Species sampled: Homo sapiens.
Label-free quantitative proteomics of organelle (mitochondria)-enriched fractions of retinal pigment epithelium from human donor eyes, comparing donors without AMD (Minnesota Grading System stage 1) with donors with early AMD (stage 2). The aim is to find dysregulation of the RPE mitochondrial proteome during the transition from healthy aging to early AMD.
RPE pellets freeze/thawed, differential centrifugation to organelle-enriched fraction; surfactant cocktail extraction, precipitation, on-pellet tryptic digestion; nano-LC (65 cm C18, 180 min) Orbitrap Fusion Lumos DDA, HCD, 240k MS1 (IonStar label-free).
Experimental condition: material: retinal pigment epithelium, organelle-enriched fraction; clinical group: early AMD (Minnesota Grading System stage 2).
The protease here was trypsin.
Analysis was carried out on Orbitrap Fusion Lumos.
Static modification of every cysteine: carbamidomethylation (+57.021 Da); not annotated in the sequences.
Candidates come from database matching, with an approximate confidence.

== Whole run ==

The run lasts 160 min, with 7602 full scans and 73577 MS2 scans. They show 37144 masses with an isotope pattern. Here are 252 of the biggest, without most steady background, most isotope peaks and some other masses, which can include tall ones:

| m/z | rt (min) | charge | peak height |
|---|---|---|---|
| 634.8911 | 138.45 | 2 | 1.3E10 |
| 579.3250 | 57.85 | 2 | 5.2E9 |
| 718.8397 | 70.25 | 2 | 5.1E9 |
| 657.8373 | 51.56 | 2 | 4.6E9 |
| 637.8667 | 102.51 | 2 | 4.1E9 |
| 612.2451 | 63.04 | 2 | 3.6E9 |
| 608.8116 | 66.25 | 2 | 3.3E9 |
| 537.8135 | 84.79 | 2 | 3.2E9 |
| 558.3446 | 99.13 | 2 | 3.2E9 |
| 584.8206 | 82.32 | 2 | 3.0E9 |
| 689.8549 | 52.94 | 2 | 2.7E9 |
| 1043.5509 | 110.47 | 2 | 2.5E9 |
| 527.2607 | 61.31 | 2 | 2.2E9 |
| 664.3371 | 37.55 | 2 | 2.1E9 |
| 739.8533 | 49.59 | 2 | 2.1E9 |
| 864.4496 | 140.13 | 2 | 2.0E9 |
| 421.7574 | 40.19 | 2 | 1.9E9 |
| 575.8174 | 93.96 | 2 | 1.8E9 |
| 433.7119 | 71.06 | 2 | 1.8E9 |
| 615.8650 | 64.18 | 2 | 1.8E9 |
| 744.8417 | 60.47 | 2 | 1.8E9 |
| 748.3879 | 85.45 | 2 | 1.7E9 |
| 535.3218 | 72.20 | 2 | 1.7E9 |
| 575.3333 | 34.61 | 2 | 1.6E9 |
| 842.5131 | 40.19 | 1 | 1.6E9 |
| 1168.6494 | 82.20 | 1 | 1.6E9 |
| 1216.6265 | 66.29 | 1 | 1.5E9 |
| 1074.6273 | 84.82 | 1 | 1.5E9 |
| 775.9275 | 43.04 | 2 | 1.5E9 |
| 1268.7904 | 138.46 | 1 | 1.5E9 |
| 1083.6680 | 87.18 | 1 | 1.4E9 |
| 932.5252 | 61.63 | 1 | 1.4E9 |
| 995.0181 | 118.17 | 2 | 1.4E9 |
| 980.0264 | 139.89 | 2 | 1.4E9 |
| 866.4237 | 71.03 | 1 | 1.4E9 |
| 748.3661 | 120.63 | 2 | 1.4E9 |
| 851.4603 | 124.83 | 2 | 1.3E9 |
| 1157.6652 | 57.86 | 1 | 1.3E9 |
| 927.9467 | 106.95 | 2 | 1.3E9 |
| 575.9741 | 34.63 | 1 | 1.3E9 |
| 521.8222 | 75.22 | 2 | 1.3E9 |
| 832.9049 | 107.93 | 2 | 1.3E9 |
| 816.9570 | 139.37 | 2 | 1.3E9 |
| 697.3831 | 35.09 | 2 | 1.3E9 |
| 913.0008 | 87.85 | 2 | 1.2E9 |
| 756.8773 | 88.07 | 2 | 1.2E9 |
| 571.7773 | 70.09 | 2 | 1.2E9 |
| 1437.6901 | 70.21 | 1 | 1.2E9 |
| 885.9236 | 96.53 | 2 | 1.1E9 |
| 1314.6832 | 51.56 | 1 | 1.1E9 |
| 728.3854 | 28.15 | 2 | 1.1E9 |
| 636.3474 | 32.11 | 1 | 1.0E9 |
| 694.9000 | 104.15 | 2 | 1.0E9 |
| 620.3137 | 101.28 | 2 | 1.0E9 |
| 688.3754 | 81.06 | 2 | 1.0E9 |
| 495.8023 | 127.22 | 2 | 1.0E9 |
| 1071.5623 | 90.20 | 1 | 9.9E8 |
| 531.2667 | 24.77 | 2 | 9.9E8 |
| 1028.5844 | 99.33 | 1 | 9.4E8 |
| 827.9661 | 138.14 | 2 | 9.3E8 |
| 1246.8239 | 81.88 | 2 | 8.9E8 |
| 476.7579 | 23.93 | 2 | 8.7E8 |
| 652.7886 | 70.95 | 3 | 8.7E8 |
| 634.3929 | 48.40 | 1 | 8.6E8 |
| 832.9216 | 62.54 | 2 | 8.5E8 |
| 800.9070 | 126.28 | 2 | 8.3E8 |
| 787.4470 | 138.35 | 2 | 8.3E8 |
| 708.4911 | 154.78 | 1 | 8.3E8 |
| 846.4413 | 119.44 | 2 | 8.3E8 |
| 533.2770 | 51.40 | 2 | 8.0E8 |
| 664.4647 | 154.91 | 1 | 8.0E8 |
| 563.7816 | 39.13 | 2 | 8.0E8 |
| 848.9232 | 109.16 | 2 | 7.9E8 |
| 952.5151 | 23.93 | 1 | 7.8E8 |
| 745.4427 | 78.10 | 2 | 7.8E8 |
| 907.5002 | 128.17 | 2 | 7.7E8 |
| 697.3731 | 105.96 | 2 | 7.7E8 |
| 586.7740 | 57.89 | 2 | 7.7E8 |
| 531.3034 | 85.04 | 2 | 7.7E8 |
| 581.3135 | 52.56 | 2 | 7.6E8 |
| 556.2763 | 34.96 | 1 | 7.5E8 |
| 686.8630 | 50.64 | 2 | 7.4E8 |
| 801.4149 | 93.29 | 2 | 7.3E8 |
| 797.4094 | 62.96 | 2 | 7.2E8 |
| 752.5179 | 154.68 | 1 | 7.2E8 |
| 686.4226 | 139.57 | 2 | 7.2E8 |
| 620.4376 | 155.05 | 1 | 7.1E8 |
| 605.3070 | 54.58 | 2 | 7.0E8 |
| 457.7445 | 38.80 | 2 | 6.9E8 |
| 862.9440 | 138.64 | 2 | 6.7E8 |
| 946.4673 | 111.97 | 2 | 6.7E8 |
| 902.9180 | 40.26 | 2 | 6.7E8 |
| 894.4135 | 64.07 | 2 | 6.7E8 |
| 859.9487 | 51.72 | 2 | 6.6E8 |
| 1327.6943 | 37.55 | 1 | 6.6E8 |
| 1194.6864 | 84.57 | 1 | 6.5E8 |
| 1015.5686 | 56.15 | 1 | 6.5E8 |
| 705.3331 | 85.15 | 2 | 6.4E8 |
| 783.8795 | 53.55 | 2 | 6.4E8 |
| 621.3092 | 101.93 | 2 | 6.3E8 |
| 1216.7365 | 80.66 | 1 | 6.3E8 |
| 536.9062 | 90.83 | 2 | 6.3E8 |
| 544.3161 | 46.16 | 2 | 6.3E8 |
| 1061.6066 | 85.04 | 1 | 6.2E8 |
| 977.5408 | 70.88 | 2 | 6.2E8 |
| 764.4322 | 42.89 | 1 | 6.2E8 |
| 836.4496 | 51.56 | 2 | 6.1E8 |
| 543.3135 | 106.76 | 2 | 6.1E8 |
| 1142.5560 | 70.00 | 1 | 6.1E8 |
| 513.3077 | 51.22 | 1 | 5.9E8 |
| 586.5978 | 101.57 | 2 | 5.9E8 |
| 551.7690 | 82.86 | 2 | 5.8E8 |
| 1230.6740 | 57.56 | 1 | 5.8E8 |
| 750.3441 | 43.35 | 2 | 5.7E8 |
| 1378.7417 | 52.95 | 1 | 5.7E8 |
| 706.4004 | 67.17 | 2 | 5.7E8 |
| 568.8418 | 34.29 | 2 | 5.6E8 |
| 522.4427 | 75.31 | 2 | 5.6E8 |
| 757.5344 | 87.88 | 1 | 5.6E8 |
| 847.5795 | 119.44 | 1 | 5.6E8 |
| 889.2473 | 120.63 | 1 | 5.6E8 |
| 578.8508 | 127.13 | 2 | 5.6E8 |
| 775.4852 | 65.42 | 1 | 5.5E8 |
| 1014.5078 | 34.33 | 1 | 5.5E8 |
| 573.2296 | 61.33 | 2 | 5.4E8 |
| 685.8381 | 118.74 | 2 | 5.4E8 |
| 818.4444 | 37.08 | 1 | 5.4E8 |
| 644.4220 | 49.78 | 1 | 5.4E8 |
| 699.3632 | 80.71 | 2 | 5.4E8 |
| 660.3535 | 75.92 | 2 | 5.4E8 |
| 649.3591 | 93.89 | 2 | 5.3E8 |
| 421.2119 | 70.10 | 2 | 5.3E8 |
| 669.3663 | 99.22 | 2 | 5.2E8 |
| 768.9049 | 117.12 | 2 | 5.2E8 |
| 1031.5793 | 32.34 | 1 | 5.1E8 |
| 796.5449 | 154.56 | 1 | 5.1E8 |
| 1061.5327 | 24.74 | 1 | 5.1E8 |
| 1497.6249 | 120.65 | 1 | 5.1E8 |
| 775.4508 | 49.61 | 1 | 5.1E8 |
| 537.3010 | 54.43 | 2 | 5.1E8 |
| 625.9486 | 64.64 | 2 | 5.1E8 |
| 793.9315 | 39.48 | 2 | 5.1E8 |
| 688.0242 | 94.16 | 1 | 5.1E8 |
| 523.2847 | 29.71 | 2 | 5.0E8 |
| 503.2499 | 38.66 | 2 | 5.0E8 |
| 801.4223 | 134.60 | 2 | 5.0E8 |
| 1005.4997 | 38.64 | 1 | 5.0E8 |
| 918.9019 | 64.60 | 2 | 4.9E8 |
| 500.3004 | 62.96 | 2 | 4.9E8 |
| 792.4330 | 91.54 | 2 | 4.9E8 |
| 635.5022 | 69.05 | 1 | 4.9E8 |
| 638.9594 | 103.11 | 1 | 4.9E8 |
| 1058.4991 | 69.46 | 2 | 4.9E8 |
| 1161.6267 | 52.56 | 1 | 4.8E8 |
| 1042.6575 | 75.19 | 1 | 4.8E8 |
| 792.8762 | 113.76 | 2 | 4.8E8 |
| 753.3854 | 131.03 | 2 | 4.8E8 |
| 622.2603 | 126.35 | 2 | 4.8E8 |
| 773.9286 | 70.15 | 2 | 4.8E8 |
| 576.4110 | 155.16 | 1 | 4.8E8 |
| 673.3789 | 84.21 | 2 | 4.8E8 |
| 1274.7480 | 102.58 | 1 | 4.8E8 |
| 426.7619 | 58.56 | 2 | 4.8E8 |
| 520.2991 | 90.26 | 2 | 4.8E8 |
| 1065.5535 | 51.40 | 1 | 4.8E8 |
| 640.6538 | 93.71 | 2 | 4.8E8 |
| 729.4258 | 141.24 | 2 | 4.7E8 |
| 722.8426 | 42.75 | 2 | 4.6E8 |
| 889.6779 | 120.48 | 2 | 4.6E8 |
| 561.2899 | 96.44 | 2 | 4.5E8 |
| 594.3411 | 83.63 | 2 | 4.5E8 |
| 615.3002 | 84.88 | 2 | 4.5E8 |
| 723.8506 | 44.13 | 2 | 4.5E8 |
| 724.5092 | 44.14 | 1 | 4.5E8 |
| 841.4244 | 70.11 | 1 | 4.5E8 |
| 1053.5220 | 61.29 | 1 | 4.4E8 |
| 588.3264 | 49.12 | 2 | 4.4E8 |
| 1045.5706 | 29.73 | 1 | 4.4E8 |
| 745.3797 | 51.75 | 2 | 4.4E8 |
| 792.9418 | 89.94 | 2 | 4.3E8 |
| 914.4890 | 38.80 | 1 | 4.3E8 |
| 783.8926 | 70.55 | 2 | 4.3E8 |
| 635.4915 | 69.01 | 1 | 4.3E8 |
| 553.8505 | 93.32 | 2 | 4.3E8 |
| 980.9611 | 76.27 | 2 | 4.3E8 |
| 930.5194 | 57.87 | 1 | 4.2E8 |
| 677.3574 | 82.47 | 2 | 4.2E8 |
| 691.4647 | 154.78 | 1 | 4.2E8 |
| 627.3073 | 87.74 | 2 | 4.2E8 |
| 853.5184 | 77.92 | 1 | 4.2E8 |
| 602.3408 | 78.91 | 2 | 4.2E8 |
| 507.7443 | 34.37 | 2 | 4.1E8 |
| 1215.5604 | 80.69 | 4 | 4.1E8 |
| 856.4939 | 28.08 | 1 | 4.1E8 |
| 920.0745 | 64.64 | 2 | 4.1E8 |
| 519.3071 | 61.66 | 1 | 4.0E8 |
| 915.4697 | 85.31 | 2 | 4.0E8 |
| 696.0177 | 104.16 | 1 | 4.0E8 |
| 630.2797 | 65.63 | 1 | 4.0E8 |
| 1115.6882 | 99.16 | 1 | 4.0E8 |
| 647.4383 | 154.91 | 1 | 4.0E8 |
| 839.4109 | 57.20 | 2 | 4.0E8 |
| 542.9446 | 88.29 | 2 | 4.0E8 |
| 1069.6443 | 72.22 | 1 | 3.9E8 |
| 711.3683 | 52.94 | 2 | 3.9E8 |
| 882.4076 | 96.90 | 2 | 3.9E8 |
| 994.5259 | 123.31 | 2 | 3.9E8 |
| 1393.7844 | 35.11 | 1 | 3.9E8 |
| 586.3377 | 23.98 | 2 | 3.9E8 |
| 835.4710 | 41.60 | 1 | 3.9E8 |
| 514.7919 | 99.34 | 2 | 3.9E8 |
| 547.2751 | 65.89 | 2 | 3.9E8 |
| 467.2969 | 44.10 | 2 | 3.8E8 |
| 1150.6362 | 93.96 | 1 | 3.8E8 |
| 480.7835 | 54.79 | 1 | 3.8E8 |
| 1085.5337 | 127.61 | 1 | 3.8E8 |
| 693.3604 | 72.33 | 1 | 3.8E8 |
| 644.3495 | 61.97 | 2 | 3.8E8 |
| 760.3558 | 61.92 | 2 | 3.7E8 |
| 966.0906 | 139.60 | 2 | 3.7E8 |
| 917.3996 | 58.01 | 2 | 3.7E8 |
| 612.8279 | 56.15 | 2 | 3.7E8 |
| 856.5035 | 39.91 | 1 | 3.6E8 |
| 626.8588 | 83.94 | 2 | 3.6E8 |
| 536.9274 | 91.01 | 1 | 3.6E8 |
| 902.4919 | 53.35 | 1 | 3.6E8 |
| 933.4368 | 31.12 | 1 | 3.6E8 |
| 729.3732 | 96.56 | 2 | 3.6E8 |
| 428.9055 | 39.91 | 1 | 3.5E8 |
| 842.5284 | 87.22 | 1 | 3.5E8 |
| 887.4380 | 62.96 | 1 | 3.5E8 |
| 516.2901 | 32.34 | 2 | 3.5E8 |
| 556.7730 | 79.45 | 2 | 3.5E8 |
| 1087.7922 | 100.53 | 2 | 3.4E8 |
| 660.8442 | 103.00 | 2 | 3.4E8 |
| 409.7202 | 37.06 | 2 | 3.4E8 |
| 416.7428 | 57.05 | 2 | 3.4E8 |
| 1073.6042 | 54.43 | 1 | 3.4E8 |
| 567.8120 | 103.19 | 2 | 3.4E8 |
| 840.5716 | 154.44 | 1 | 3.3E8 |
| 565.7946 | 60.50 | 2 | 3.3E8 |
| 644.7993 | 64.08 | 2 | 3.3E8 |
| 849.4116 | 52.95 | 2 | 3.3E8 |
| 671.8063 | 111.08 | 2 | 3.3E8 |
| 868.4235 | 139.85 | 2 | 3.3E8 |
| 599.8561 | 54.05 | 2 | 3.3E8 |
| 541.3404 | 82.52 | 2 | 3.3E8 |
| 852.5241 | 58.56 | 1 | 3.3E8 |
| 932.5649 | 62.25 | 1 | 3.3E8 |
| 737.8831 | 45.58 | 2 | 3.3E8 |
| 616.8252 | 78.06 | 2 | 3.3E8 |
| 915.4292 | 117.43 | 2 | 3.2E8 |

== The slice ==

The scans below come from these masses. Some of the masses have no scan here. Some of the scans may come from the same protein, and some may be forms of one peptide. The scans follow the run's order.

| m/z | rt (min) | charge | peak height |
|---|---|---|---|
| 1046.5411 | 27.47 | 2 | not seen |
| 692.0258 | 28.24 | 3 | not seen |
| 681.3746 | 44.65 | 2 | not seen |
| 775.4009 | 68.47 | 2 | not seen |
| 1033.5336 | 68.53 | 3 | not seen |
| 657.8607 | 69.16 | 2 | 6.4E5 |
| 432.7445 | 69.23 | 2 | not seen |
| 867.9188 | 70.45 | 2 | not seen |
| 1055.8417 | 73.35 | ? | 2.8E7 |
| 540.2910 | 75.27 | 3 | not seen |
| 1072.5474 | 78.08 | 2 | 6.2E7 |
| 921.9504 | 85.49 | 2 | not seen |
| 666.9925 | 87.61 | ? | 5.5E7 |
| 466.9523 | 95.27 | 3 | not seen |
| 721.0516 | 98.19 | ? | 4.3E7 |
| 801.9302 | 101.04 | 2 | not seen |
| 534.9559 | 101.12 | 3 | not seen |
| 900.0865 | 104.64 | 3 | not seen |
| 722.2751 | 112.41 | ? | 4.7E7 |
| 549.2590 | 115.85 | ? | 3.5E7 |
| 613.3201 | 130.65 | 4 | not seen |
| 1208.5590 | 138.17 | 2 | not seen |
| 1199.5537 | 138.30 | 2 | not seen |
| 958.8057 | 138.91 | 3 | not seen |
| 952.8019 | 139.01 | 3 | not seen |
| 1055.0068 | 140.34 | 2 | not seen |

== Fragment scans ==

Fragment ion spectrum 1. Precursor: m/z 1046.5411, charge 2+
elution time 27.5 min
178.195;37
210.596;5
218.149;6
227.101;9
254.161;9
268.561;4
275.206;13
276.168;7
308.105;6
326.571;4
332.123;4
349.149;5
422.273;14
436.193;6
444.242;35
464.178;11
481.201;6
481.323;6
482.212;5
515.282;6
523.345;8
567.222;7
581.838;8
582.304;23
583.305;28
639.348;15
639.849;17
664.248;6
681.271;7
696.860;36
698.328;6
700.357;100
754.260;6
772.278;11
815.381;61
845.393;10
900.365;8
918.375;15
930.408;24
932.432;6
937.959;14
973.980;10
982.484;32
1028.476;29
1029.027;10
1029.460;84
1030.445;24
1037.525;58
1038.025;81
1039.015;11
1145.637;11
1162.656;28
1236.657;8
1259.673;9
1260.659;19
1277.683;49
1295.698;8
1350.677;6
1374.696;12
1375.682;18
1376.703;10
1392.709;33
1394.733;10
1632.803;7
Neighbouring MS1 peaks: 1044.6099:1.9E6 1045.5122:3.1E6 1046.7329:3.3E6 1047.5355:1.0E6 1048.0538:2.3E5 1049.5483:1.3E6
Best candidate: RPLRPQVVTDDDGQAPEAK [high, 90%]
From: Adipocyte plasma membrane-associated protein (APMAP, Q9HDC9)
Fragment annotation: 218.149 -> y2; 227.101 -> int(PE); 254.161 -> b2; 444.242 -> y4; 515.282 -> y5; 523.345 -> b4; 581.838 -> b10²⁺; 639.348 -> b11²⁺; 639.849 -> b11²⁺ isotope; 696.860 -> b12²⁺; 700.357 -> y7; 815.381 -> y8; 930.408 -> y9; 937.959 -> b17²⁺; 1037.525 -> parent-H2O²⁺; 1038.025 -> parent-NH3²⁺; 1145.637 -> b10-NH3; 1162.656 -> b10; 1259.673 -> b11-H2O; 1260.659 -> b11-NH3; 1277.683 -> b11; 1374.696 -> b12-H2O; 1375.682 -> b12-NH3; 1392.709 -> b12

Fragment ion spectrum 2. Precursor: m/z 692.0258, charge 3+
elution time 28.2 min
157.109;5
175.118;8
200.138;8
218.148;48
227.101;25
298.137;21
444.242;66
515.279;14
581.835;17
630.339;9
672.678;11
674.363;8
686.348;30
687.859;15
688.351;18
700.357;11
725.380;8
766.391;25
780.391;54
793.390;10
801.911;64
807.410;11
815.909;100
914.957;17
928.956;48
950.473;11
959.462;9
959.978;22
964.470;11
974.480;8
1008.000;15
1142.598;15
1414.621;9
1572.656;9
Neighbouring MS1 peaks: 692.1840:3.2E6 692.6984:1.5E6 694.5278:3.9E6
Best candidate: RPLRPQVVTDD[Dehydrated]DGQAPEAK [very low, 35%]
From: Adipocyte plasma membrane-associated protein (APMAP, Q9HDC9), if the peptide is right
Fragment annotation: 175.118 -> b3-H2O²⁺; 200.138 -> y2-H2O; 218.148 -> y2; 227.101 -> int(PE); 298.137 -> int(APE); 444.242 -> y4; 515.279 -> y5; 581.835 -> b10²⁺; 630.339 -> b11²⁺; 686.348 -> parent-NH3³⁺; 687.859 -> b12²⁺; 700.357 -> y7; 780.391 -> b14²⁺; 807.410 -> b15-NH3²⁺; 815.909 -> b15²⁺; 928.956 -> b17²⁺; 950.473 -> y18-H2O²⁺; 964.470 -> b18²⁺

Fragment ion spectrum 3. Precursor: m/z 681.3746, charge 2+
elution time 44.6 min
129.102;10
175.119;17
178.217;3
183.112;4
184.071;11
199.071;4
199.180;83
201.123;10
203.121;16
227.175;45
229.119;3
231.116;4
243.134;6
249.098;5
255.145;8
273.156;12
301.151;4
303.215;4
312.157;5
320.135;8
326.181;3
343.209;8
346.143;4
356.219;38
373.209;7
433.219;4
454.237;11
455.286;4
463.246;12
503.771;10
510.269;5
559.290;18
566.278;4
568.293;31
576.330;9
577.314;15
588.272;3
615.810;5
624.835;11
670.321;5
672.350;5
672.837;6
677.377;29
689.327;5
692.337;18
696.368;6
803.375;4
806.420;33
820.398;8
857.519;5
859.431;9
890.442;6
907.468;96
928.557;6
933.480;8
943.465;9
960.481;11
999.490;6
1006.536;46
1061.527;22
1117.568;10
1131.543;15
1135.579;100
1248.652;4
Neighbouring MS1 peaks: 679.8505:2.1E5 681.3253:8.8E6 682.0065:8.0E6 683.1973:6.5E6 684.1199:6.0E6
Best candidate: LIEVTETICKR [very high, 99%]
From: Protein canopy homolog 3 (CNPY3, Q9BT09)
Fragment annotation: 175.119 -> y1; 183.112 -> int(VT-H2O); 199.180 -> a2; 201.123 -> int(VT); 227.175 -> b2; 229.119 -> int(EV); 243.134 -> int(IE); 303.215 -> y2; 356.219 -> b3; 454.237 -> y7²⁺; 455.286 -> b4; 463.246 -> y3; 503.771 -> y8²⁺; 559.290 -> y9-H2O²⁺; 568.293 -> y9²⁺; 576.330 -> y4; 624.835 -> y10²⁺; 677.377 -> y5; 806.420 -> y6; 890.442 -> y7-NH3; 907.468 -> y7; 1006.536 -> y8; 1117.568 -> y9-H2O; 1135.579 -> y9; 1248.652 -> y10

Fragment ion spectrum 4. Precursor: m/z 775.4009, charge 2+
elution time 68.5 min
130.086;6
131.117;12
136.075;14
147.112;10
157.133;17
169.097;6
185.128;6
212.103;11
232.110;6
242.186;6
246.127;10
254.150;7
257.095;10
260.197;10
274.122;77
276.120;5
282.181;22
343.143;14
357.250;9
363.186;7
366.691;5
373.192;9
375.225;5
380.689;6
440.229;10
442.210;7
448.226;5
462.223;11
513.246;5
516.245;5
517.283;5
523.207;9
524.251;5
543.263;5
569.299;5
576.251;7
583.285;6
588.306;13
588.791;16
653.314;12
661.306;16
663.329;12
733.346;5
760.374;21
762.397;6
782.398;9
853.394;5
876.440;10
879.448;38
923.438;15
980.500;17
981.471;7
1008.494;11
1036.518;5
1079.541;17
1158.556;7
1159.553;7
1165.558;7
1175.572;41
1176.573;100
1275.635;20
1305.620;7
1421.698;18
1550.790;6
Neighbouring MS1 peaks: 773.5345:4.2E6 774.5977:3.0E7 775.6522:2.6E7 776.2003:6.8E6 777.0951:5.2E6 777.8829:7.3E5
Best candidate: KPNMVTPGHACPIK [very high, 99%]
From: Fructose-bisphosphate aldolase C (ALDOC, P09972)
Fragment annotation: 130.086 -> y1-NH3; 147.112 -> y1; 242.186 -> y2-H2O; 260.197 -> y2; 357.250 -> y3; 440.229 -> y8²⁺; 517.283 -> y4; 782.398 -> y7; 879.448 -> y8; 980.500 -> y9; 1421.698 -> y13

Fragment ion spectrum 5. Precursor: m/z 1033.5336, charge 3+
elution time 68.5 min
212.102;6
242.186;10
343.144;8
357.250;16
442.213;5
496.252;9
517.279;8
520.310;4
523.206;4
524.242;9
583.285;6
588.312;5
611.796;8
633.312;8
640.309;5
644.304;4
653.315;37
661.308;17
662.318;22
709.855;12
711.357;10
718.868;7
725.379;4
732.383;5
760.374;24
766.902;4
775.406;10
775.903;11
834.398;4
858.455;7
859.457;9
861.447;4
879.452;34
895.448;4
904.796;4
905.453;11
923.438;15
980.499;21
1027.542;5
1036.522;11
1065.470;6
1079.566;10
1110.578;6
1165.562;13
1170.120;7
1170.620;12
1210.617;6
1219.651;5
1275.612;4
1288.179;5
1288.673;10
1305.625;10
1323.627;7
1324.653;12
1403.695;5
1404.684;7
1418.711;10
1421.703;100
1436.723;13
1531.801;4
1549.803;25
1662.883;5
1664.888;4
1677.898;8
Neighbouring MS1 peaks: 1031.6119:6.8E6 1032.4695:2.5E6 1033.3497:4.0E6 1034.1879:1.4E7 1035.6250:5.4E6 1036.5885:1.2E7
Against scan 4, the neutral mass is about 1548.79 Da heavier. Shared peaks include that scan's y3, y4, y8, y9 and y13.
Best candidate: ALSDHHVYLEGTLLKPNMVTPGHACPIK [very high, 99%]
From: Fructose-bisphosphate aldolase C (ALDOC, P09972)
Fragment annotation: 212.102 -> int(PN); 242.186 -> y2-H2O; 343.144 -> int(PNM); 357.250 -> y3; 442.213 -> int(PNMV); 496.252 -> a5; 517.279 -> y4; 523.206 -> int(PGHAC); 524.242 -> b5; 583.285 -> b10²⁺; 588.312 -> y5; 611.796 -> b11²⁺; 633.312 -> a6; 640.309 -> int(PNMVTP); 653.315 -> b12-H2O²⁺; 661.308 -> b6; 662.318 -> b12²⁺; 709.855 -> b13-H2O²⁺; 711.357 -> y13²⁺; 718.868 -> b13²⁺; 725.379 -> y6; 732.383 -> a7; 760.374 -> b7; 775.406 -> b14²⁺; 775.903 -> b14²⁺ isotope; 879.452 -> y8; 895.448 -> a8; 923.438 -> b8; 980.499 -> y9; 1027.542 -> parent-H2O³⁺; 1036.522 -> b9; 1079.566 -> y10; 1110.578 -> b20²⁺; 1165.562 -> b10; 1170.120 -> y21²⁺; 1170.620 -> y21²⁺ isotope; 1210.617 -> y11; 1219.651 -> y22²⁺; 1288.179 -> y23²⁺; 1288.673 -> y23²⁺ isotope; 1305.625 -> b12-H2O; 1323.627 -> b12; 1324.653 -> y12; 1403.695 -> y13-H2O; 1404.684 -> y13-NH3; 1418.711 -> b13-H2O; 1421.703 -> y13; 1436.723 -> b13; 1531.801 -> b14-H2O; 1549.803 -> b14; 1662.883 -> y15; 1677.898 -> b15

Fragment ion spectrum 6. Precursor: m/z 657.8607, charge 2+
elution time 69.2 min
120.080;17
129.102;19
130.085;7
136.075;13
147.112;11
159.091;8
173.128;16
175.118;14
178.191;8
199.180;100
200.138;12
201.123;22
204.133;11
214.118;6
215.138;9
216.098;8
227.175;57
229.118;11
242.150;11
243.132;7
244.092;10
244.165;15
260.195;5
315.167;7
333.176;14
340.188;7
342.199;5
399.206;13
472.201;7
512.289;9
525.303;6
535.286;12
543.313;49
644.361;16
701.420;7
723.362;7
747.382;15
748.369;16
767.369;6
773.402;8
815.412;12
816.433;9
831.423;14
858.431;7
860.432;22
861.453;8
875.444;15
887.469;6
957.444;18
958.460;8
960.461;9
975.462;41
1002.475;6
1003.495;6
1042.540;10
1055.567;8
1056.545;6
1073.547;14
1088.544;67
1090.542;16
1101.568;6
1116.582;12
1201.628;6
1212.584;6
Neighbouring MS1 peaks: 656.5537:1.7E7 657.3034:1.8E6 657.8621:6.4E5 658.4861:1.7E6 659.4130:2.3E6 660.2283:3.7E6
Best candidate: LLLS[Formyl]SETPIEGK [high, 90%]
From: Adipocyte plasma membrane-associated protein (APMAP, Q9HDC9)
Fragment annotation: 129.102 -> y1-H2O; 130.085 -> y1-NH3; 147.112 -> y1; 199.180 -> a2; 201.123 -> int(LS[Formyl]-CO); 204.133 -> y2; 215.138 -> int(IE-CO); 227.175 -> b2; 229.118 -> int(LS[Formyl]); 243.132 -> int(IE); 315.167 -> y3-H2O; 333.176 -> y3; 340.188 -> int(PIE); 342.199 -> int(LLS[Formyl]); 525.303 -> y5-H2O; 543.313 -> y5; 644.361 -> y6; 773.402 -> y7; 860.432 -> y8; 957.444 -> y9-H2O; 975.462 -> y9; 1088.544 -> y10; 1201.628 -> y11

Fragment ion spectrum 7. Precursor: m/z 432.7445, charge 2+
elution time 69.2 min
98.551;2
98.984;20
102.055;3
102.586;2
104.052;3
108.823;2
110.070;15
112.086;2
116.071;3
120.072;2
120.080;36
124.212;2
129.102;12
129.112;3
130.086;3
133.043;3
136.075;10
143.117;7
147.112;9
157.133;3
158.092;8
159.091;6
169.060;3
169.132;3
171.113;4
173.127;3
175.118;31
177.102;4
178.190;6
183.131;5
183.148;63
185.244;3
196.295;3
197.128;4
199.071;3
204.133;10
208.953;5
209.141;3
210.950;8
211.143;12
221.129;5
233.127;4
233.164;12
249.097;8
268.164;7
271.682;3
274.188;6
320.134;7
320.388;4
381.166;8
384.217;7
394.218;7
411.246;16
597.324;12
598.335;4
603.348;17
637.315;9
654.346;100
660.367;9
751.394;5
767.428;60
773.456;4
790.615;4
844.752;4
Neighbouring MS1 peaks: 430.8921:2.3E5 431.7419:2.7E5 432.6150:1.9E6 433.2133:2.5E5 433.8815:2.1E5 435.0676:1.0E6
Best candidate: PLGWHVR [very high, 99%]
From: Retinoschisin (RS1, O15537)
Fragment annotation: 110.070 -> Imm-H; 112.086 -> Imm-R-NH3; 129.112 -> Imm-R; 143.117 -> int(LG-CO); 158.092 -> y1-NH3; 159.091 -> Imm-W; 171.113 -> int(LG); 175.118 -> y1; 183.148 -> a2; 211.143 -> b2; 268.164 -> b3; 274.188 -> y2; 381.166 -> int(GWH); 384.217 -> y6²⁺; 394.218 -> y3-NH3; 411.246 -> y3; 597.324 -> y4; 637.315 -> y5-NH3; 654.346 -> y5; 767.428 -> y6

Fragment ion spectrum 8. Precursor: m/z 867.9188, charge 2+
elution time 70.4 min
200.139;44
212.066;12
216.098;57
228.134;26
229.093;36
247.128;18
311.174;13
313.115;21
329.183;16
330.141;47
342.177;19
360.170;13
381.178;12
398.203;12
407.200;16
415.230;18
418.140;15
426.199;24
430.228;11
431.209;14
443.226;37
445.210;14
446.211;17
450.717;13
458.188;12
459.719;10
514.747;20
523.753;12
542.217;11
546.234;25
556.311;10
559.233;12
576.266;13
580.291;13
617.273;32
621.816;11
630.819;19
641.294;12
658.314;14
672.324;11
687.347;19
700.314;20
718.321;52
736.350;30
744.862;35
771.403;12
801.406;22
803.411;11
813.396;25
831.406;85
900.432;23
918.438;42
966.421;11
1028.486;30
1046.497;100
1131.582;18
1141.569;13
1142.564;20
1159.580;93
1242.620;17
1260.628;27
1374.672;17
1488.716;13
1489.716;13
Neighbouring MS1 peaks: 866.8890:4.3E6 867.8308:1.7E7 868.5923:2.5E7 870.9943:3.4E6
Best candidate: KACADATLSQITNNID [very high, 99%]
From: Guanine nucleotide-binding protein G(I)/G(S)/G(T) subunit beta-1 (GNB1, P62873)
Fragment annotation: 200.139 -> b2; 216.098 -> int(SQ); 228.134 -> int(NI); 229.093 -> int(NN); 247.128 -> y2; 311.174 -> int(LSQ-H2O); 329.183 -> int(LSQ); 330.141 -> int(TNN); 342.177 -> int(NNI); 360.170 -> b3; 407.200 -> b8-H2O²⁺; 418.140 -> int(ACAD); 430.228 -> int(TLSQ); 431.209 -> b4; 443.226 -> int(ITNN); 450.717 -> b9-H2O²⁺; 458.188 -> y4-NH3; 459.719 -> b9²⁺; 514.747 -> b10-H2O²⁺; 523.753 -> b10²⁺; 546.234 -> b5; 559.233 -> y5-NH3; 576.266 -> y5; 580.291 -> b11²⁺; 617.273 -> b6; 621.816 -> b12-H2O²⁺; 630.819 -> b12²⁺; 672.324 -> y6-NH3; 700.314 -> b7-H2O; 718.321 -> b7; 736.350 -> b14-NH3²⁺; 744.862 -> b14²⁺; 801.406 -> b15²⁺; 803.411 -> a8; 813.396 -> b8-H2O; 831.406 -> b8; 900.432 -> b9-H2O; 918.438 -> b9; 1028.486 -> b10-H2O; 1046.497 -> b10; 1131.582 -> a11; 1141.569 -> b11-H2O; 1142.564 -> b11-NH3; 1159.580 -> b11; 1242.620 -> b12-H2O; 1260.628 -> b12; 1374.672 -> b13; 1488.716 -> b14; 1489.716 -> b14 isotope

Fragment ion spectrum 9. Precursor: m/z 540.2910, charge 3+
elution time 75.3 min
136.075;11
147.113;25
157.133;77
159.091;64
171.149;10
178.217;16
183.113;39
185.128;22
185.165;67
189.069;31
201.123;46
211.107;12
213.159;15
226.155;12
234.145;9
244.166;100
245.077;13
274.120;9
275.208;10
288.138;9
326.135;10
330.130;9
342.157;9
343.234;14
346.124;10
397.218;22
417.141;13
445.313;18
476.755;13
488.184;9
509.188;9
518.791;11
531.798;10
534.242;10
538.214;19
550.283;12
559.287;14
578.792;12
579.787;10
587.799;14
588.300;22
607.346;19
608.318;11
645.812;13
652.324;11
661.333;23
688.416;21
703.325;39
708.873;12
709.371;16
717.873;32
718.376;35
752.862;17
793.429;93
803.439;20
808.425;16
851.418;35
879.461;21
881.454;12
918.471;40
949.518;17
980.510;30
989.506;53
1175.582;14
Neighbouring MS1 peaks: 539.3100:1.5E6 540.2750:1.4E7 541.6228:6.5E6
Best candidate: ALLFGHTASITCLSK [very high, 99%]
From: WD repeat-containing protein 7 (WDR7, Q9Y4E6)
Fragment annotation: 147.113 -> y1; 157.133 -> a2; 185.128 -> b2; 234.145 -> y2; 342.157 -> int(FGH); 397.218 -> b8-H2O²⁺; 550.283 -> y10-H2O²⁺; 559.287 -> y10²⁺; 578.792 -> y11-H2O²⁺; 587.799 -> y11²⁺; 652.324 -> y12-H2O²⁺; 661.333 -> y12²⁺; 708.873 -> y13-H2O²⁺; 709.371 -> y13-H2O²⁺ isotope; 717.873 -> y13²⁺; 718.376 -> y13²⁺ isotope; 808.425 -> y7; 879.461 -> y8; 980.510 -> y9

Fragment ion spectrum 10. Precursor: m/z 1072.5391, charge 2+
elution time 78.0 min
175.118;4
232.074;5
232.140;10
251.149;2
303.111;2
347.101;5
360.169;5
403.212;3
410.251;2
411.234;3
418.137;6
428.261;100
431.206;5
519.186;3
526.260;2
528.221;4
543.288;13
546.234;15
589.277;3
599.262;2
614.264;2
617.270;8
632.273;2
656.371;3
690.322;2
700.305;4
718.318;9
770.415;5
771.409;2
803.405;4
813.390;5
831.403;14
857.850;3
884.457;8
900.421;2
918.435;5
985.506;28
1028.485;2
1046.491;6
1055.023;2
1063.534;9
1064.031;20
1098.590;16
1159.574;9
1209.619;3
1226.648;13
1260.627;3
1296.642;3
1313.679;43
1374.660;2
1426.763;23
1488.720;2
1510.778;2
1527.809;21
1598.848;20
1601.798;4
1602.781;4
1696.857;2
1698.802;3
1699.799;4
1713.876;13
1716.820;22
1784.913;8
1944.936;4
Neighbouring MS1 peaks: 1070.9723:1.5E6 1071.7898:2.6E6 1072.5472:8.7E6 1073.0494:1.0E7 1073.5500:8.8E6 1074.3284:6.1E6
Relative to scan 8, this peptide measures about 409.24 Da heavier. The peaks in common include scan 8's b7, b8, b9, b10, b11, b12, b13 and b14. Moved by the same mass: that scan's y2 to 656.371 (y6 here), y5 to 985.506 (y9 here).
Best candidate: KACADATLSQITNNIDPVGR [very high, 99%]
From: Guanine nucleotide-binding protein G(I)/G(S)/G(T) subunit beta-1 (GNB1, P62873)
Fragment annotation: 175.118 -> y1; 232.074 -> int(AC); 232.140 -> y2; 303.111 -> int(ACA); 347.101 -> int(CAD); 360.169 -> b3; 403.212 -> a4; 410.251 -> y4-H2O; 411.234 -> y4-NH3; 418.137 -> int(ACAD); 428.261 -> y4; 431.206 -> b4; 526.260 -> y5-NH3; 528.221 -> b5-H2O; 543.288 -> y5; 546.234 -> b5; 589.277 -> a6; 599.262 -> b6-H2O; 617.270 -> b6; 656.371 -> y6; 690.322 -> a7; 700.305 -> b7-H2O; 718.318 -> b7; 770.415 -> y7; 803.405 -> a8; 813.390 -> b8-H2O; 831.403 -> b8; 884.457 -> y8; 900.421 -> b9-H2O; 918.435 -> b9; 985.506 -> y9; 1028.485 -> b10-H2O; 1046.491 -> b10; 1063.534 -> parent-H2O²⁺; 1064.031 -> parent-NH3²⁺; 1098.590 -> y10; 1159.574 -> b11; 1209.619 -> y11-NH3; 1226.648 -> y11; 1260.627 -> b12; 1296.642 -> y12-NH3; 1313.679 -> y12; 1374.660 -> b13; 1426.763 -> y13; 1488.720 -> b14; 1510.778 -> y14-NH3; 1527.809 -> y14; 1598.848 -> y15; 1601.798 -> b15; 1696.857 -> y16-NH3; 1698.802 -> b16-H2O; 1699.799 -> b16-NH3; 1713.876 -> y16; 1716.820 -> b16; 1784.913 -> y17; 1944.936 -> y18

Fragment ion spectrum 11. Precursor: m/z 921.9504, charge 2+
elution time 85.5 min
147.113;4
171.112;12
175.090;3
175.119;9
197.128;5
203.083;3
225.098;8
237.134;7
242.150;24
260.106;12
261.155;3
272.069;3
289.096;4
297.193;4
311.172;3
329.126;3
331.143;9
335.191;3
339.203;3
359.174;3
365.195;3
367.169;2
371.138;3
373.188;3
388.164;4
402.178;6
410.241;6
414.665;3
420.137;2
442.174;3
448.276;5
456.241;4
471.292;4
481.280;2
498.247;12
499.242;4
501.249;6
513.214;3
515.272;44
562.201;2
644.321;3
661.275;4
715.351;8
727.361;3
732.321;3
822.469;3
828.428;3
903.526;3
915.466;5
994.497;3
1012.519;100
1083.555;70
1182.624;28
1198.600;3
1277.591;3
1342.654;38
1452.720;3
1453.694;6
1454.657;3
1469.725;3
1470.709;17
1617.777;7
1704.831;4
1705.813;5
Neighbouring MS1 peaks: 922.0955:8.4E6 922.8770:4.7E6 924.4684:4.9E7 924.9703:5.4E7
Best candidate: VAAMQCVAPSIAEPGWR [very high, 99%]
From: Trafficking protein particle complex subunit 9 (TRAPPC9, Q96Q05)
Fragment annotation: 171.112 -> b2; 175.090 -> int(AM-CO); 175.119 -> y1; 203.083 -> int(AM); 242.150 -> b3; 260.106 -> int(MQ); 289.096 -> int(QC); 331.143 -> int(AMQ); 373.188 -> b4; 388.164 -> int(QCV); 402.178 -> int(AAMQ); 420.137 -> int(MQC); 498.247 -> y4-NH3; 501.249 -> b5; 515.272 -> y4; 661.275 -> b6; 715.351 -> y6; 828.428 -> y7; 915.466 -> y8; 1012.519 -> y9; 1083.555 -> y10; 1182.624 -> y11; 1342.654 -> y12; 1453.694 -> y13-NH3; 1470.709 -> y13

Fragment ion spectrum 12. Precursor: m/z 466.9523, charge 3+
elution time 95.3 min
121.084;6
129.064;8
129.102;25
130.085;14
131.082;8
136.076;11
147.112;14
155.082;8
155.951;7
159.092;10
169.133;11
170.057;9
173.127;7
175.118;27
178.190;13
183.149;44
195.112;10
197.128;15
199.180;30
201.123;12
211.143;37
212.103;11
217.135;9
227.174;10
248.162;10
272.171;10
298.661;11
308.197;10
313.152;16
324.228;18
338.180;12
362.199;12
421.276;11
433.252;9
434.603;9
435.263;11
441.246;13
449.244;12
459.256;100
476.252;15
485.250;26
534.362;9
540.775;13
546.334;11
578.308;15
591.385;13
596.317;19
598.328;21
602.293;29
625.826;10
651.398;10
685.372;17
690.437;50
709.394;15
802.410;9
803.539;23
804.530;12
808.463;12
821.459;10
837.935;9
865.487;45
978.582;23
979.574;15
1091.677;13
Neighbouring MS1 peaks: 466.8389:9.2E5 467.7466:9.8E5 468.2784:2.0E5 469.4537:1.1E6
Best candidate: PPLLLGVLHPNTK [very high, 99%]
From: Adipocyte plasma membrane-associated protein (APMAP, Q9HDC9)
Fragment annotation: 129.102 -> y1-H2O; 130.085 -> y1-NH3; 147.112 -> y1; 195.112 -> b2; 248.162 -> y2; 298.661 -> y5²⁺; 308.197 -> b3; 313.152 -> int(PNT); 324.228 -> int(PLL); 362.199 -> y3; 421.276 -> b4; 433.252 -> y8²⁺; 434.603 -> y12³⁺; 441.246 -> y4-H2O; 459.256 -> y4; 534.362 -> b5; 546.334 -> y10²⁺; 578.308 -> y5-H2O; 591.385 -> b6; 596.317 -> y5; 651.398 -> y12²⁺; 709.394 -> y6; 803.539 -> b8; 808.463 -> y7; 865.487 -> y8; 978.582 -> y9; 1091.677 -> y10

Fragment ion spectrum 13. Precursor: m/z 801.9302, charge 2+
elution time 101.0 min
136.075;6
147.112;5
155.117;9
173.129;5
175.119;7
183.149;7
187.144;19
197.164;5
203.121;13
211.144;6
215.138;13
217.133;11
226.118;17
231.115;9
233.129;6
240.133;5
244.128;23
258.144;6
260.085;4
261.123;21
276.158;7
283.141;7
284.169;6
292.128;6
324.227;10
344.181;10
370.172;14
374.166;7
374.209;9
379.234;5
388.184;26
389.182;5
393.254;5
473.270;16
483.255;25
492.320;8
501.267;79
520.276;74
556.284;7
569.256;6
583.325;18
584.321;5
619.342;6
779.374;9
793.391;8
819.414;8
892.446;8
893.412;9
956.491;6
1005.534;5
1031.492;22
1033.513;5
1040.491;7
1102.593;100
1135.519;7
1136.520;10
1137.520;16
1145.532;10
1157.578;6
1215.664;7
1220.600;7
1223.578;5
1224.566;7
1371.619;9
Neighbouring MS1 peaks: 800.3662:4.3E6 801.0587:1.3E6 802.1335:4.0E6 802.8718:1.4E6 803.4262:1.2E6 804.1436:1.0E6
Best candidate: SGDKIPLLCVPFEK [very high, 99%]
From: Trafficking protein particle complex subunit 9 (TRAPPC9, Q96Q05)
Fragment annotation: 147.112 -> y1; 183.149 -> int(IP-CO); 211.144 -> int(IP); 244.128 -> int(DK); 258.144 -> y2-H2O; 260.085 -> b3; 276.158 -> y2; 324.227 -> int(IPL); 370.172 -> b4-H2O; 388.184 -> b4; 473.270 -> a5; 483.255 -> b5-H2O; 501.267 -> b5; 520.276 -> y4; 583.325 -> int(PLLCV); 619.342 -> y5; 779.374 -> y6; 892.446 -> y7; 1005.534 -> y8; 1102.593 -> y9; 1215.664 -> y10

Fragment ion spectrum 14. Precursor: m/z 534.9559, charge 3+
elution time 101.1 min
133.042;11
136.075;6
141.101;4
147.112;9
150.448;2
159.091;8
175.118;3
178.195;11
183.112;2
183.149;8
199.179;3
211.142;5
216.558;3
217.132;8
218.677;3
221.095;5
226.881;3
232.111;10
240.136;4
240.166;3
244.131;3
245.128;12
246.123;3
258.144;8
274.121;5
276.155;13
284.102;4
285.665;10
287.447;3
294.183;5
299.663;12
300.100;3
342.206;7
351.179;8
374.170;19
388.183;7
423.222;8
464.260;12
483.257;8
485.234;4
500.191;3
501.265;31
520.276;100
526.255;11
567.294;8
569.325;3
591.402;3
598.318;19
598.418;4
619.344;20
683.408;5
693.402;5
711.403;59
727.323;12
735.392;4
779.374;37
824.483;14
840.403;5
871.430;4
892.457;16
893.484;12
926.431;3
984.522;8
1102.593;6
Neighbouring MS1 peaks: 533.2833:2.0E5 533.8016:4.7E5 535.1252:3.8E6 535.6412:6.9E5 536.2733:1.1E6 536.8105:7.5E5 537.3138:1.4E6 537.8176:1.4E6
Same neutral mass as scan 13, in a different charge state and at about the same time. The peaks in common include scan 13's b5, y1, y2, y4, y5, y6, y7 and y9.
Best candidate: SGDKIPLLCVPFEK [very high, 99%]
From: Trafficking protein particle complex subunit 9 (TRAPPC9, Q96Q05)
Fragment annotation: 133.042 -> Imm-C(cam); 147.112 -> y1; 183.149 -> int(IP-CO); 211.142 -> int(IP); 217.132 -> int(PF-CO); 244.131 -> int(DK); 245.128 -> int(PF); 258.144 -> y2-H2O; 274.121 -> int(LC); 276.155 -> y2; 299.663 -> b6²⁺; 374.170 -> int(PFE); 388.183 -> b4; 423.222 -> y3; 483.257 -> b5-H2O; 501.265 -> b5; 520.276 -> y4; 598.318 -> b6; 619.344 -> y5; 683.408 -> a7; 711.403 -> b7; 779.374 -> y6; 824.483 -> b8; 892.457 -> y7; 984.522 -> b9; 1102.593 -> y9

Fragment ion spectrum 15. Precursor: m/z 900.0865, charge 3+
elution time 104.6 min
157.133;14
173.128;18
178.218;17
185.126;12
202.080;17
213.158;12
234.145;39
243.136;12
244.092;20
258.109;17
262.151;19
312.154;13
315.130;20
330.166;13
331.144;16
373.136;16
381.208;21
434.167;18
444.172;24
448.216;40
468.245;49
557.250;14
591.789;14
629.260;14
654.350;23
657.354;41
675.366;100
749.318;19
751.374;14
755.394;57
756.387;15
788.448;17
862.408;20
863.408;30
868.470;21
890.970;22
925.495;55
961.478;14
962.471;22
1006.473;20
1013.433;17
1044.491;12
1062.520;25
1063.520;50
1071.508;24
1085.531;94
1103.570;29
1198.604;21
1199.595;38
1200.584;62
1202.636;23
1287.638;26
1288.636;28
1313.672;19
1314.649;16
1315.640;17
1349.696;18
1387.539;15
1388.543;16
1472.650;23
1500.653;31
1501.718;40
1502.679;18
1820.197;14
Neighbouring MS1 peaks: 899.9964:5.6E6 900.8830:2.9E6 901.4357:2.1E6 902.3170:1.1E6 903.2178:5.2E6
Best candidate: ADQELMTYSHD[Dehydrated]NIICGITSVSFSK [low, 50%] or ADQELMT[Dehydrated]YSHDNIICGITSVSFSK [very low, 20%] or ADQELMTYS[Dehydrated]HDNIICGITSVSFSK [very low, 10%]
From: Guanine nucleotide-binding protein G(I)/G(S)/G(T) subunit beta-1 (GNB1, P62873)
Fragment annotation, taking the likeliest candidate: 234.145 -> y2; 315.130 -> b3; 331.144 -> int(ICG); 373.136 -> int(DQE); 381.208 -> y3; 444.172 -> b4; 468.245 -> y4; 557.250 -> b5; 654.350 -> y6; 755.394 -> y7; 868.470 -> y8; 925.495 -> y9; 1071.508 -> y19²⁺; 1085.531 -> y10; 1198.604 -> y11; 1387.539 -> b12; 1388.543 -> b12 isotope; 1472.650 -> a13; 1500.653 -> b13

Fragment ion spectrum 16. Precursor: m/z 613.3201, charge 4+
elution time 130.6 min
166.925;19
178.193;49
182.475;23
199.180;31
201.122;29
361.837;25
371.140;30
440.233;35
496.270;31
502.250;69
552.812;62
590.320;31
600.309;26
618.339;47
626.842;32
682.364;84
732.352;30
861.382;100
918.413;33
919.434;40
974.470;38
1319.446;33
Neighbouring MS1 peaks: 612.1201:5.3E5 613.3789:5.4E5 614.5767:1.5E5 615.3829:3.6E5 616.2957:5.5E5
Best candidate: ICKPLHELIMQLLEETPEEK [high, 90%]
From: Platelet-activating factor acetylhydrolase IB subunit alpha2 (PAFAH1B2, P68402)
Fragment annotation: 496.270 -> b8²⁺; 502.250 -> y4; 552.812 -> b9²⁺; 618.339 -> b10²⁺; 682.364 -> b11²⁺; 732.352 -> y6; 861.382 -> y7; 974.470 -> y8

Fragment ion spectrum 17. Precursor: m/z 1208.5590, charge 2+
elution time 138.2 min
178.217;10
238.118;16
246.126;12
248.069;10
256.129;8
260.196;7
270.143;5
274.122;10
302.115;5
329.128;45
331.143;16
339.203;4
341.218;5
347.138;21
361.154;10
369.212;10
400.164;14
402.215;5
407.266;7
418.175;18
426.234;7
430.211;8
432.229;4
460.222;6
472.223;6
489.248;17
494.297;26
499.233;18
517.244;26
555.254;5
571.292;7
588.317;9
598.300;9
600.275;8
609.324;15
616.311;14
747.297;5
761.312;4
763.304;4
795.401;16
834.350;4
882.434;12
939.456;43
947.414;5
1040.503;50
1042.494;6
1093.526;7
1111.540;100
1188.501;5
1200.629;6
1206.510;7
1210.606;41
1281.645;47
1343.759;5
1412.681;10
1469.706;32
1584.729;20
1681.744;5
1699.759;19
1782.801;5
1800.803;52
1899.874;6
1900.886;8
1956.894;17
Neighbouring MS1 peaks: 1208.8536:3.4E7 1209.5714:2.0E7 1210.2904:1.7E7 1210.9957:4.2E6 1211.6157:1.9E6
Best candidate: VSCLGVTDDGMAVATGSWDSFLK [very high, 99%]
From: Guanine nucleotide-binding protein G(I)/G(S)/G(T) subunit beta-1 (GNB1, P62873) (or a close relative)
Fragment annotation: 246.126 -> int(CL-CO); 248.069 -> int(SC); 260.196 -> y2; 274.122 -> int(CL); 302.115 -> int(WD); 329.128 -> b3-H2O; 331.143 -> int(CLG); 347.138 -> b3; 361.154 -> int(SCL); 407.266 -> y3; 418.175 -> int(SCLG); 430.211 -> int(CLGV); 432.229 -> a4; 460.222 -> b4; 489.248 -> a5; 494.297 -> y4; 499.233 -> b5-H2O; 517.244 -> b5; 588.317 -> a6; 598.300 -> b6-H2O; 609.324 -> y5; 616.311 -> b6; 795.401 -> y6; 882.434 -> y7; 939.456 -> y8; 947.414 -> b9; 1040.503 -> y9; 1093.526 -> y10-H2O; 1111.540 -> y10; 1188.501 -> b12-H2O; 1206.510 -> b12; 1210.606 -> y11; 1281.645 -> y12; 1412.681 -> y13; 1469.706 -> y14; 1584.729 -> y15; 1681.744 -> y16-H2O; 1699.759 -> y16; 1782.801 -> y17-H2O; 1800.803 -> y17; 1899.874 -> y18; 1900.886 -> y18 isotope; 1956.894 -> y19

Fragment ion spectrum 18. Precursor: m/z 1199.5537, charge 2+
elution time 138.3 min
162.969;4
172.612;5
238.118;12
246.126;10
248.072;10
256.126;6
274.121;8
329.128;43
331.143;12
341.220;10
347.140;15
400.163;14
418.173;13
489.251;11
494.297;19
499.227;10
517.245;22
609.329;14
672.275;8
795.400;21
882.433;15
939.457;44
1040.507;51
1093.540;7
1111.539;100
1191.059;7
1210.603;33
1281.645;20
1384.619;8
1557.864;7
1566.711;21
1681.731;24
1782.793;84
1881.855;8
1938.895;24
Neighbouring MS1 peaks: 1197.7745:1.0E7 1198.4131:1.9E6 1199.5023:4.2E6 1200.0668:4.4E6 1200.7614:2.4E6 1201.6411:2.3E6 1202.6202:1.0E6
Compared with scan 17, the neutral mass is about 18.01 Da lighter. Shared peaks include scan 17's y5, y6, y7, y8, y9, y10, y11 and y12. Shifted by that mass: scan 17's y15 to 1566.711, y16 to 1681.731, y17 to 1782.793, y18 to 1881.855, y19 to 1938.895.
Best candidate: VSCLGVTDD[Dehydrated]GMAVATGSWDSFLK [moderate, 80%] or VSCLGVTD[Dehydrated]DGMAVATGSWDSFLK [very low, 5%]
From: Guanine nucleotide-binding protein G(I)/G(S)/G(T) subunit beta-1 (GNB1, P62873) (or a close relative)
Fragment annotation, taking the likeliest candidate: 246.126 -> int(CL-CO); 248.072 -> int(SC); 274.121 -> int(CL); 329.128 -> b3-H2O; 331.143 -> int(CLG); 347.140 -> b3; 418.173 -> int(SCLG); 489.251 -> a5; 494.297 -> y4; 499.227 -> b5-H2O; 517.245 -> b5; 609.329 -> y5; 795.400 -> y6; 882.433 -> y7; 939.457 -> y8; 1040.507 -> y9; 1093.540 -> y10-H2O; 1111.539 -> y10; 1191.059 -> parent-NH3²⁺; 1210.603 -> y11; 1281.645 -> y12; 1566.711 -> y15; 1681.731 -> y16; 1782.793 -> y17; 1881.855 -> y18; 1938.895 -> y19

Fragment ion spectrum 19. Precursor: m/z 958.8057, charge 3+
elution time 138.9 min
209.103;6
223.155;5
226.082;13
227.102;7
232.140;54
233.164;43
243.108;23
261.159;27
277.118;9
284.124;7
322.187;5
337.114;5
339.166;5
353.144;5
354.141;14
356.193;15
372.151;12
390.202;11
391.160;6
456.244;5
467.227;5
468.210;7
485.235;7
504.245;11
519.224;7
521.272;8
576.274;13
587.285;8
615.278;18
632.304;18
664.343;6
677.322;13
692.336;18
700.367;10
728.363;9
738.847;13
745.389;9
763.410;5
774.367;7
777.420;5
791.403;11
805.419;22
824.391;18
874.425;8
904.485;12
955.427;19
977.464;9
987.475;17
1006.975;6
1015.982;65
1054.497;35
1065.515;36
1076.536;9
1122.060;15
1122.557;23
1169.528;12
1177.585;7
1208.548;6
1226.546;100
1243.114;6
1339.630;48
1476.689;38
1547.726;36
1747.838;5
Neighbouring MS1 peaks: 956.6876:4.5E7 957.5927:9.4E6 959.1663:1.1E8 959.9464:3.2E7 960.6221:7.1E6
Best candidate: LFENQLVGPESIAHIGDVMFTGTADGR [very high, 99%]
From: Adipocyte plasma membrane-associated protein (APMAP, Q9HDC9)
Fragment annotation: 209.103 -> int(AH); 227.102 -> int(PE); 232.140 -> y2; 233.164 -> a2; 243.108 -> int(NQ); 261.159 -> b2; 277.118 -> int(FE); 284.124 -> int(GPE); 322.187 -> int(IAH); 339.166 -> y7²⁺; 354.141 -> int(ENQ-H2O); 356.193 -> int(NQL); 372.151 -> int(ENQ); 390.202 -> b3; 391.160 -> int(FEN); 485.235 -> int(ENQL); 504.245 -> b4; 576.274 -> y6; 615.278 -> b5-NH3; 632.304 -> b5; 677.322 -> y7; 728.363 -> b6-NH3; 738.847 -> y14²⁺; 745.389 -> b6; 774.367 -> y15²⁺; 824.391 -> y8; 874.425 -> y17²⁺; 955.427 -> y9; 987.475 -> y19²⁺; 1006.975 -> y20-H2O²⁺; 1015.982 -> y20²⁺; 1054.497 -> y10; 1065.515 -> y21²⁺; 1122.060 -> y22²⁺; 1122.557 -> y22²⁺ isotope; 1169.528 -> y11; 1177.585 -> y23-NH3²⁺; 1226.546 -> y12; 1243.114 -> y24²⁺; 1339.630 -> y13; 1476.689 -> y14; 1547.726 -> y15; 1747.838 -> y17

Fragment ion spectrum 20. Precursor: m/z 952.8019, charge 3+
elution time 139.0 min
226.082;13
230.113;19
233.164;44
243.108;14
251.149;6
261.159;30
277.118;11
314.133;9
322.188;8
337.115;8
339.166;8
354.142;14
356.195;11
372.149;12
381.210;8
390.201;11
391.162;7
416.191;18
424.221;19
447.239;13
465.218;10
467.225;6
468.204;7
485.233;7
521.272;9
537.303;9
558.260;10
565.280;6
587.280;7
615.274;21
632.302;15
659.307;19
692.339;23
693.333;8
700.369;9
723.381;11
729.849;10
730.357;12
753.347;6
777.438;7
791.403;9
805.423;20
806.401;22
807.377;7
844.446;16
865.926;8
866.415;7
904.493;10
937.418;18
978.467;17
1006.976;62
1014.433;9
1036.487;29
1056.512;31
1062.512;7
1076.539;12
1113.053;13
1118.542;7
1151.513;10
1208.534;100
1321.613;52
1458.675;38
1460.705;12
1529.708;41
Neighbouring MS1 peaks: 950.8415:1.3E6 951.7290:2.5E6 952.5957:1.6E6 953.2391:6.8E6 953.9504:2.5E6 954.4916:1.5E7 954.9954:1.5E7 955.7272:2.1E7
Against scan 19, the neutral mass is about 18.01 Da lighter. The peaks in common include that scan's b2, b3 and b5. Shifted by that mass: scan 19's y6 to 558.260, y7 to 659.307, y9 to 937.418, y10 to 1036.487, y11 to 1151.513.
Best candidate: LFENQLVGPESIAHIGDVMFTGTAD[Dehydrated]GR [low, 60%] or LFENQLVGPESIAHIGDVMFTGT[Dehydrated]ADGR [very low, 25%]
From: Adipocyte plasma membrane-associated protein (APMAP, Q9HDC9)
Fragment annotation, taking the likeliest candidate: 226.082 -> int(AD[Dehydrated]G); 230.113 -> int(GTA); 233.164 -> a2; 243.108 -> int(NQ); 251.149 -> int(HI); 261.159 -> b2; 277.118 -> int(FE); 314.133 -> int(PES); 322.188 -> int(IAH); 354.142 -> int(ENQ-H2O); 356.195 -> int(NQL); 372.149 -> int(ENQ); 390.201 -> b3; 391.162 -> int(FEN); 485.233 -> int(ENQL); 558.260 -> y6; 615.274 -> b5-NH3; 632.302 -> b5; 659.307 -> y7; 729.849 -> y14²⁺; 730.357 -> y14²⁺ isotope; 844.446 -> b7; 937.418 -> y9; 978.467 -> y19²⁺; 1006.976 -> y20²⁺; 1036.487 -> y10; 1056.512 -> y21²⁺; 1113.053 -> y22²⁺; 1151.513 -> y11; 1208.534 -> y12; 1321.613 -> y13; 1458.675 -> y14; 1529.708 -> y15

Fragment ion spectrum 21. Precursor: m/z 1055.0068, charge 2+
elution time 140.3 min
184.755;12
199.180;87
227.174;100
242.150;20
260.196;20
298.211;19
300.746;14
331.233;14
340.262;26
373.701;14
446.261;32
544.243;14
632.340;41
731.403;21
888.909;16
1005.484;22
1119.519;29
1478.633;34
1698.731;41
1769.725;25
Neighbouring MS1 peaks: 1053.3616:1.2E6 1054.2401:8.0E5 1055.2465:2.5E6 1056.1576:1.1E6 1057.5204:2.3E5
Best candidate: LLLAGYD[Dehydrated]DFNCNVWDALK [low, 45%] or LLLAGYDD[Dehydrated]FNCNVWDALK [low, 40%]
From: Guanine nucleotide-binding protein G(I)/G(S)/G(T) subunit beta-1 (GNB1, P62873)
Fragment annotation, taking the likeliest candidate: 199.180 -> a2; 227.174 -> b2; 242.150 -> int(LAG); 260.196 -> y2; 298.211 -> int(LLA); 331.233 -> y3; 340.262 -> b3; 446.261 -> y4; 632.340 -> y5; 731.403 -> y6; 1005.484 -> y8; 1119.519 -> y9; 1478.633 -> y12; 1698.731 -> y14; 1769.725 -> y15

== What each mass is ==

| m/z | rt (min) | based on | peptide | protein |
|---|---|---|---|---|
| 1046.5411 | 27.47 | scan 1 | RPLRPQVVTDDDGQAPEAK | APMAP |
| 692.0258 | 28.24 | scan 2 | RPLRPQVVTDD[Dehydrated]DGQAPEAK (only a guess) | APMAP, if the peptide is right |
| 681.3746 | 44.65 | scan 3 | LIEVTETICKR | CNPY3 |
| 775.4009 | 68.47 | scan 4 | KPNMVTPGHACPIK | ALDOC |
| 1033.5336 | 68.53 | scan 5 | ALSDHHVYLEGTLLKPNMVTPGHACPIK | ALDOC |
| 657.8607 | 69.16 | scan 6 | LLLS[Formyl]SETPIEGK | APMAP |
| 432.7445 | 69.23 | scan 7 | PLGWHVR | RS1 |
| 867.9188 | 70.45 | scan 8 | KACADATLSQITNNID | GNB1 |
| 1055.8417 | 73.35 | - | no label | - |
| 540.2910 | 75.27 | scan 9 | ALLFGHTASITCLSK | WDR7 |
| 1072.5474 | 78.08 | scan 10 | KACADATLSQITNNIDPVGR | GNB1 |
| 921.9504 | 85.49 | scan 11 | VAAMQCVAPSIAEPGWR | TRAPPC9 |
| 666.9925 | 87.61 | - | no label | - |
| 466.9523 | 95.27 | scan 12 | PPLLLGVLHPNTK | APMAP |
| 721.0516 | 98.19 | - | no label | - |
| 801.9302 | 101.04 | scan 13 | SGDKIPLLCVPFEK | TRAPPC9 |
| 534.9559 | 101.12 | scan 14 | SGDKIPLLCVPFEK | TRAPPC9 |
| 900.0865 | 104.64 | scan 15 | ADQELMTYSHD[Dehydrated]NIICGITSVSFSK (site uncertain) | GNB1 |
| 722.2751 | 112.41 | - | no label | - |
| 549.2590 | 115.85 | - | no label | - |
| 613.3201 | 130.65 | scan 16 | ICKPLHELIMQLLEETPEEK | PAFAH1B2 |
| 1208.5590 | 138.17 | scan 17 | VSCLGVTDDGMAVATGSWDSFLK | GNB1 (or a close relative) |
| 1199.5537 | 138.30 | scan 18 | VSCLGVTDD[Dehydrated]GMAVATGSWDSFLK (site uncertain) | GNB1 (or a close relative) |
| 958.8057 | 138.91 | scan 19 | LFENQLVGPESIAHIGDVMFTGTADGR | APMAP |
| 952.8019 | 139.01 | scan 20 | LFENQLVGPESIAHIGDVMFTGTAD[Dehydrated]GR (site uncertain) | APMAP |
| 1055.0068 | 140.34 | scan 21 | LLLAGYD[Dehydrated]DFNCNVWDALK (site uncertain) | GNB1 |

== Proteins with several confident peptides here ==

- Scans 1, 6, 12, 19 and 20: 4 peptides of Adipocyte plasma membrane-associated protein (APMAP, Q9HDC9). These scans cover residues 11-29, 75-87, 94-120 and 184-195 of its 416 residues. Scan 2 may belong here too.
- Scans 4 and 5: 2 peptides of Fructose-bisphosphate aldolase C (ALDOC, P09972). These scans cover residues 216-243 of its 364 residues.
- Scans 8, 10, 15, 17, 18 and 21: 5 peptides of Guanine nucleotide-binding protein G(I)/G(S)/G(T) subunit beta-1 (GNB1, P62873). These scans cover residues 23-42, 257-280, 284-301 and 315-337 of its 340 residues. 1 of the peptides could also come from a close relative.
- Scans 11, 13 and 14: 2 peptides of Trafficking protein particle complex subunit 9 (TRAPPC9, Q96Q05). These scans cover residues 171-184 and 410-426 of its 1148 residues.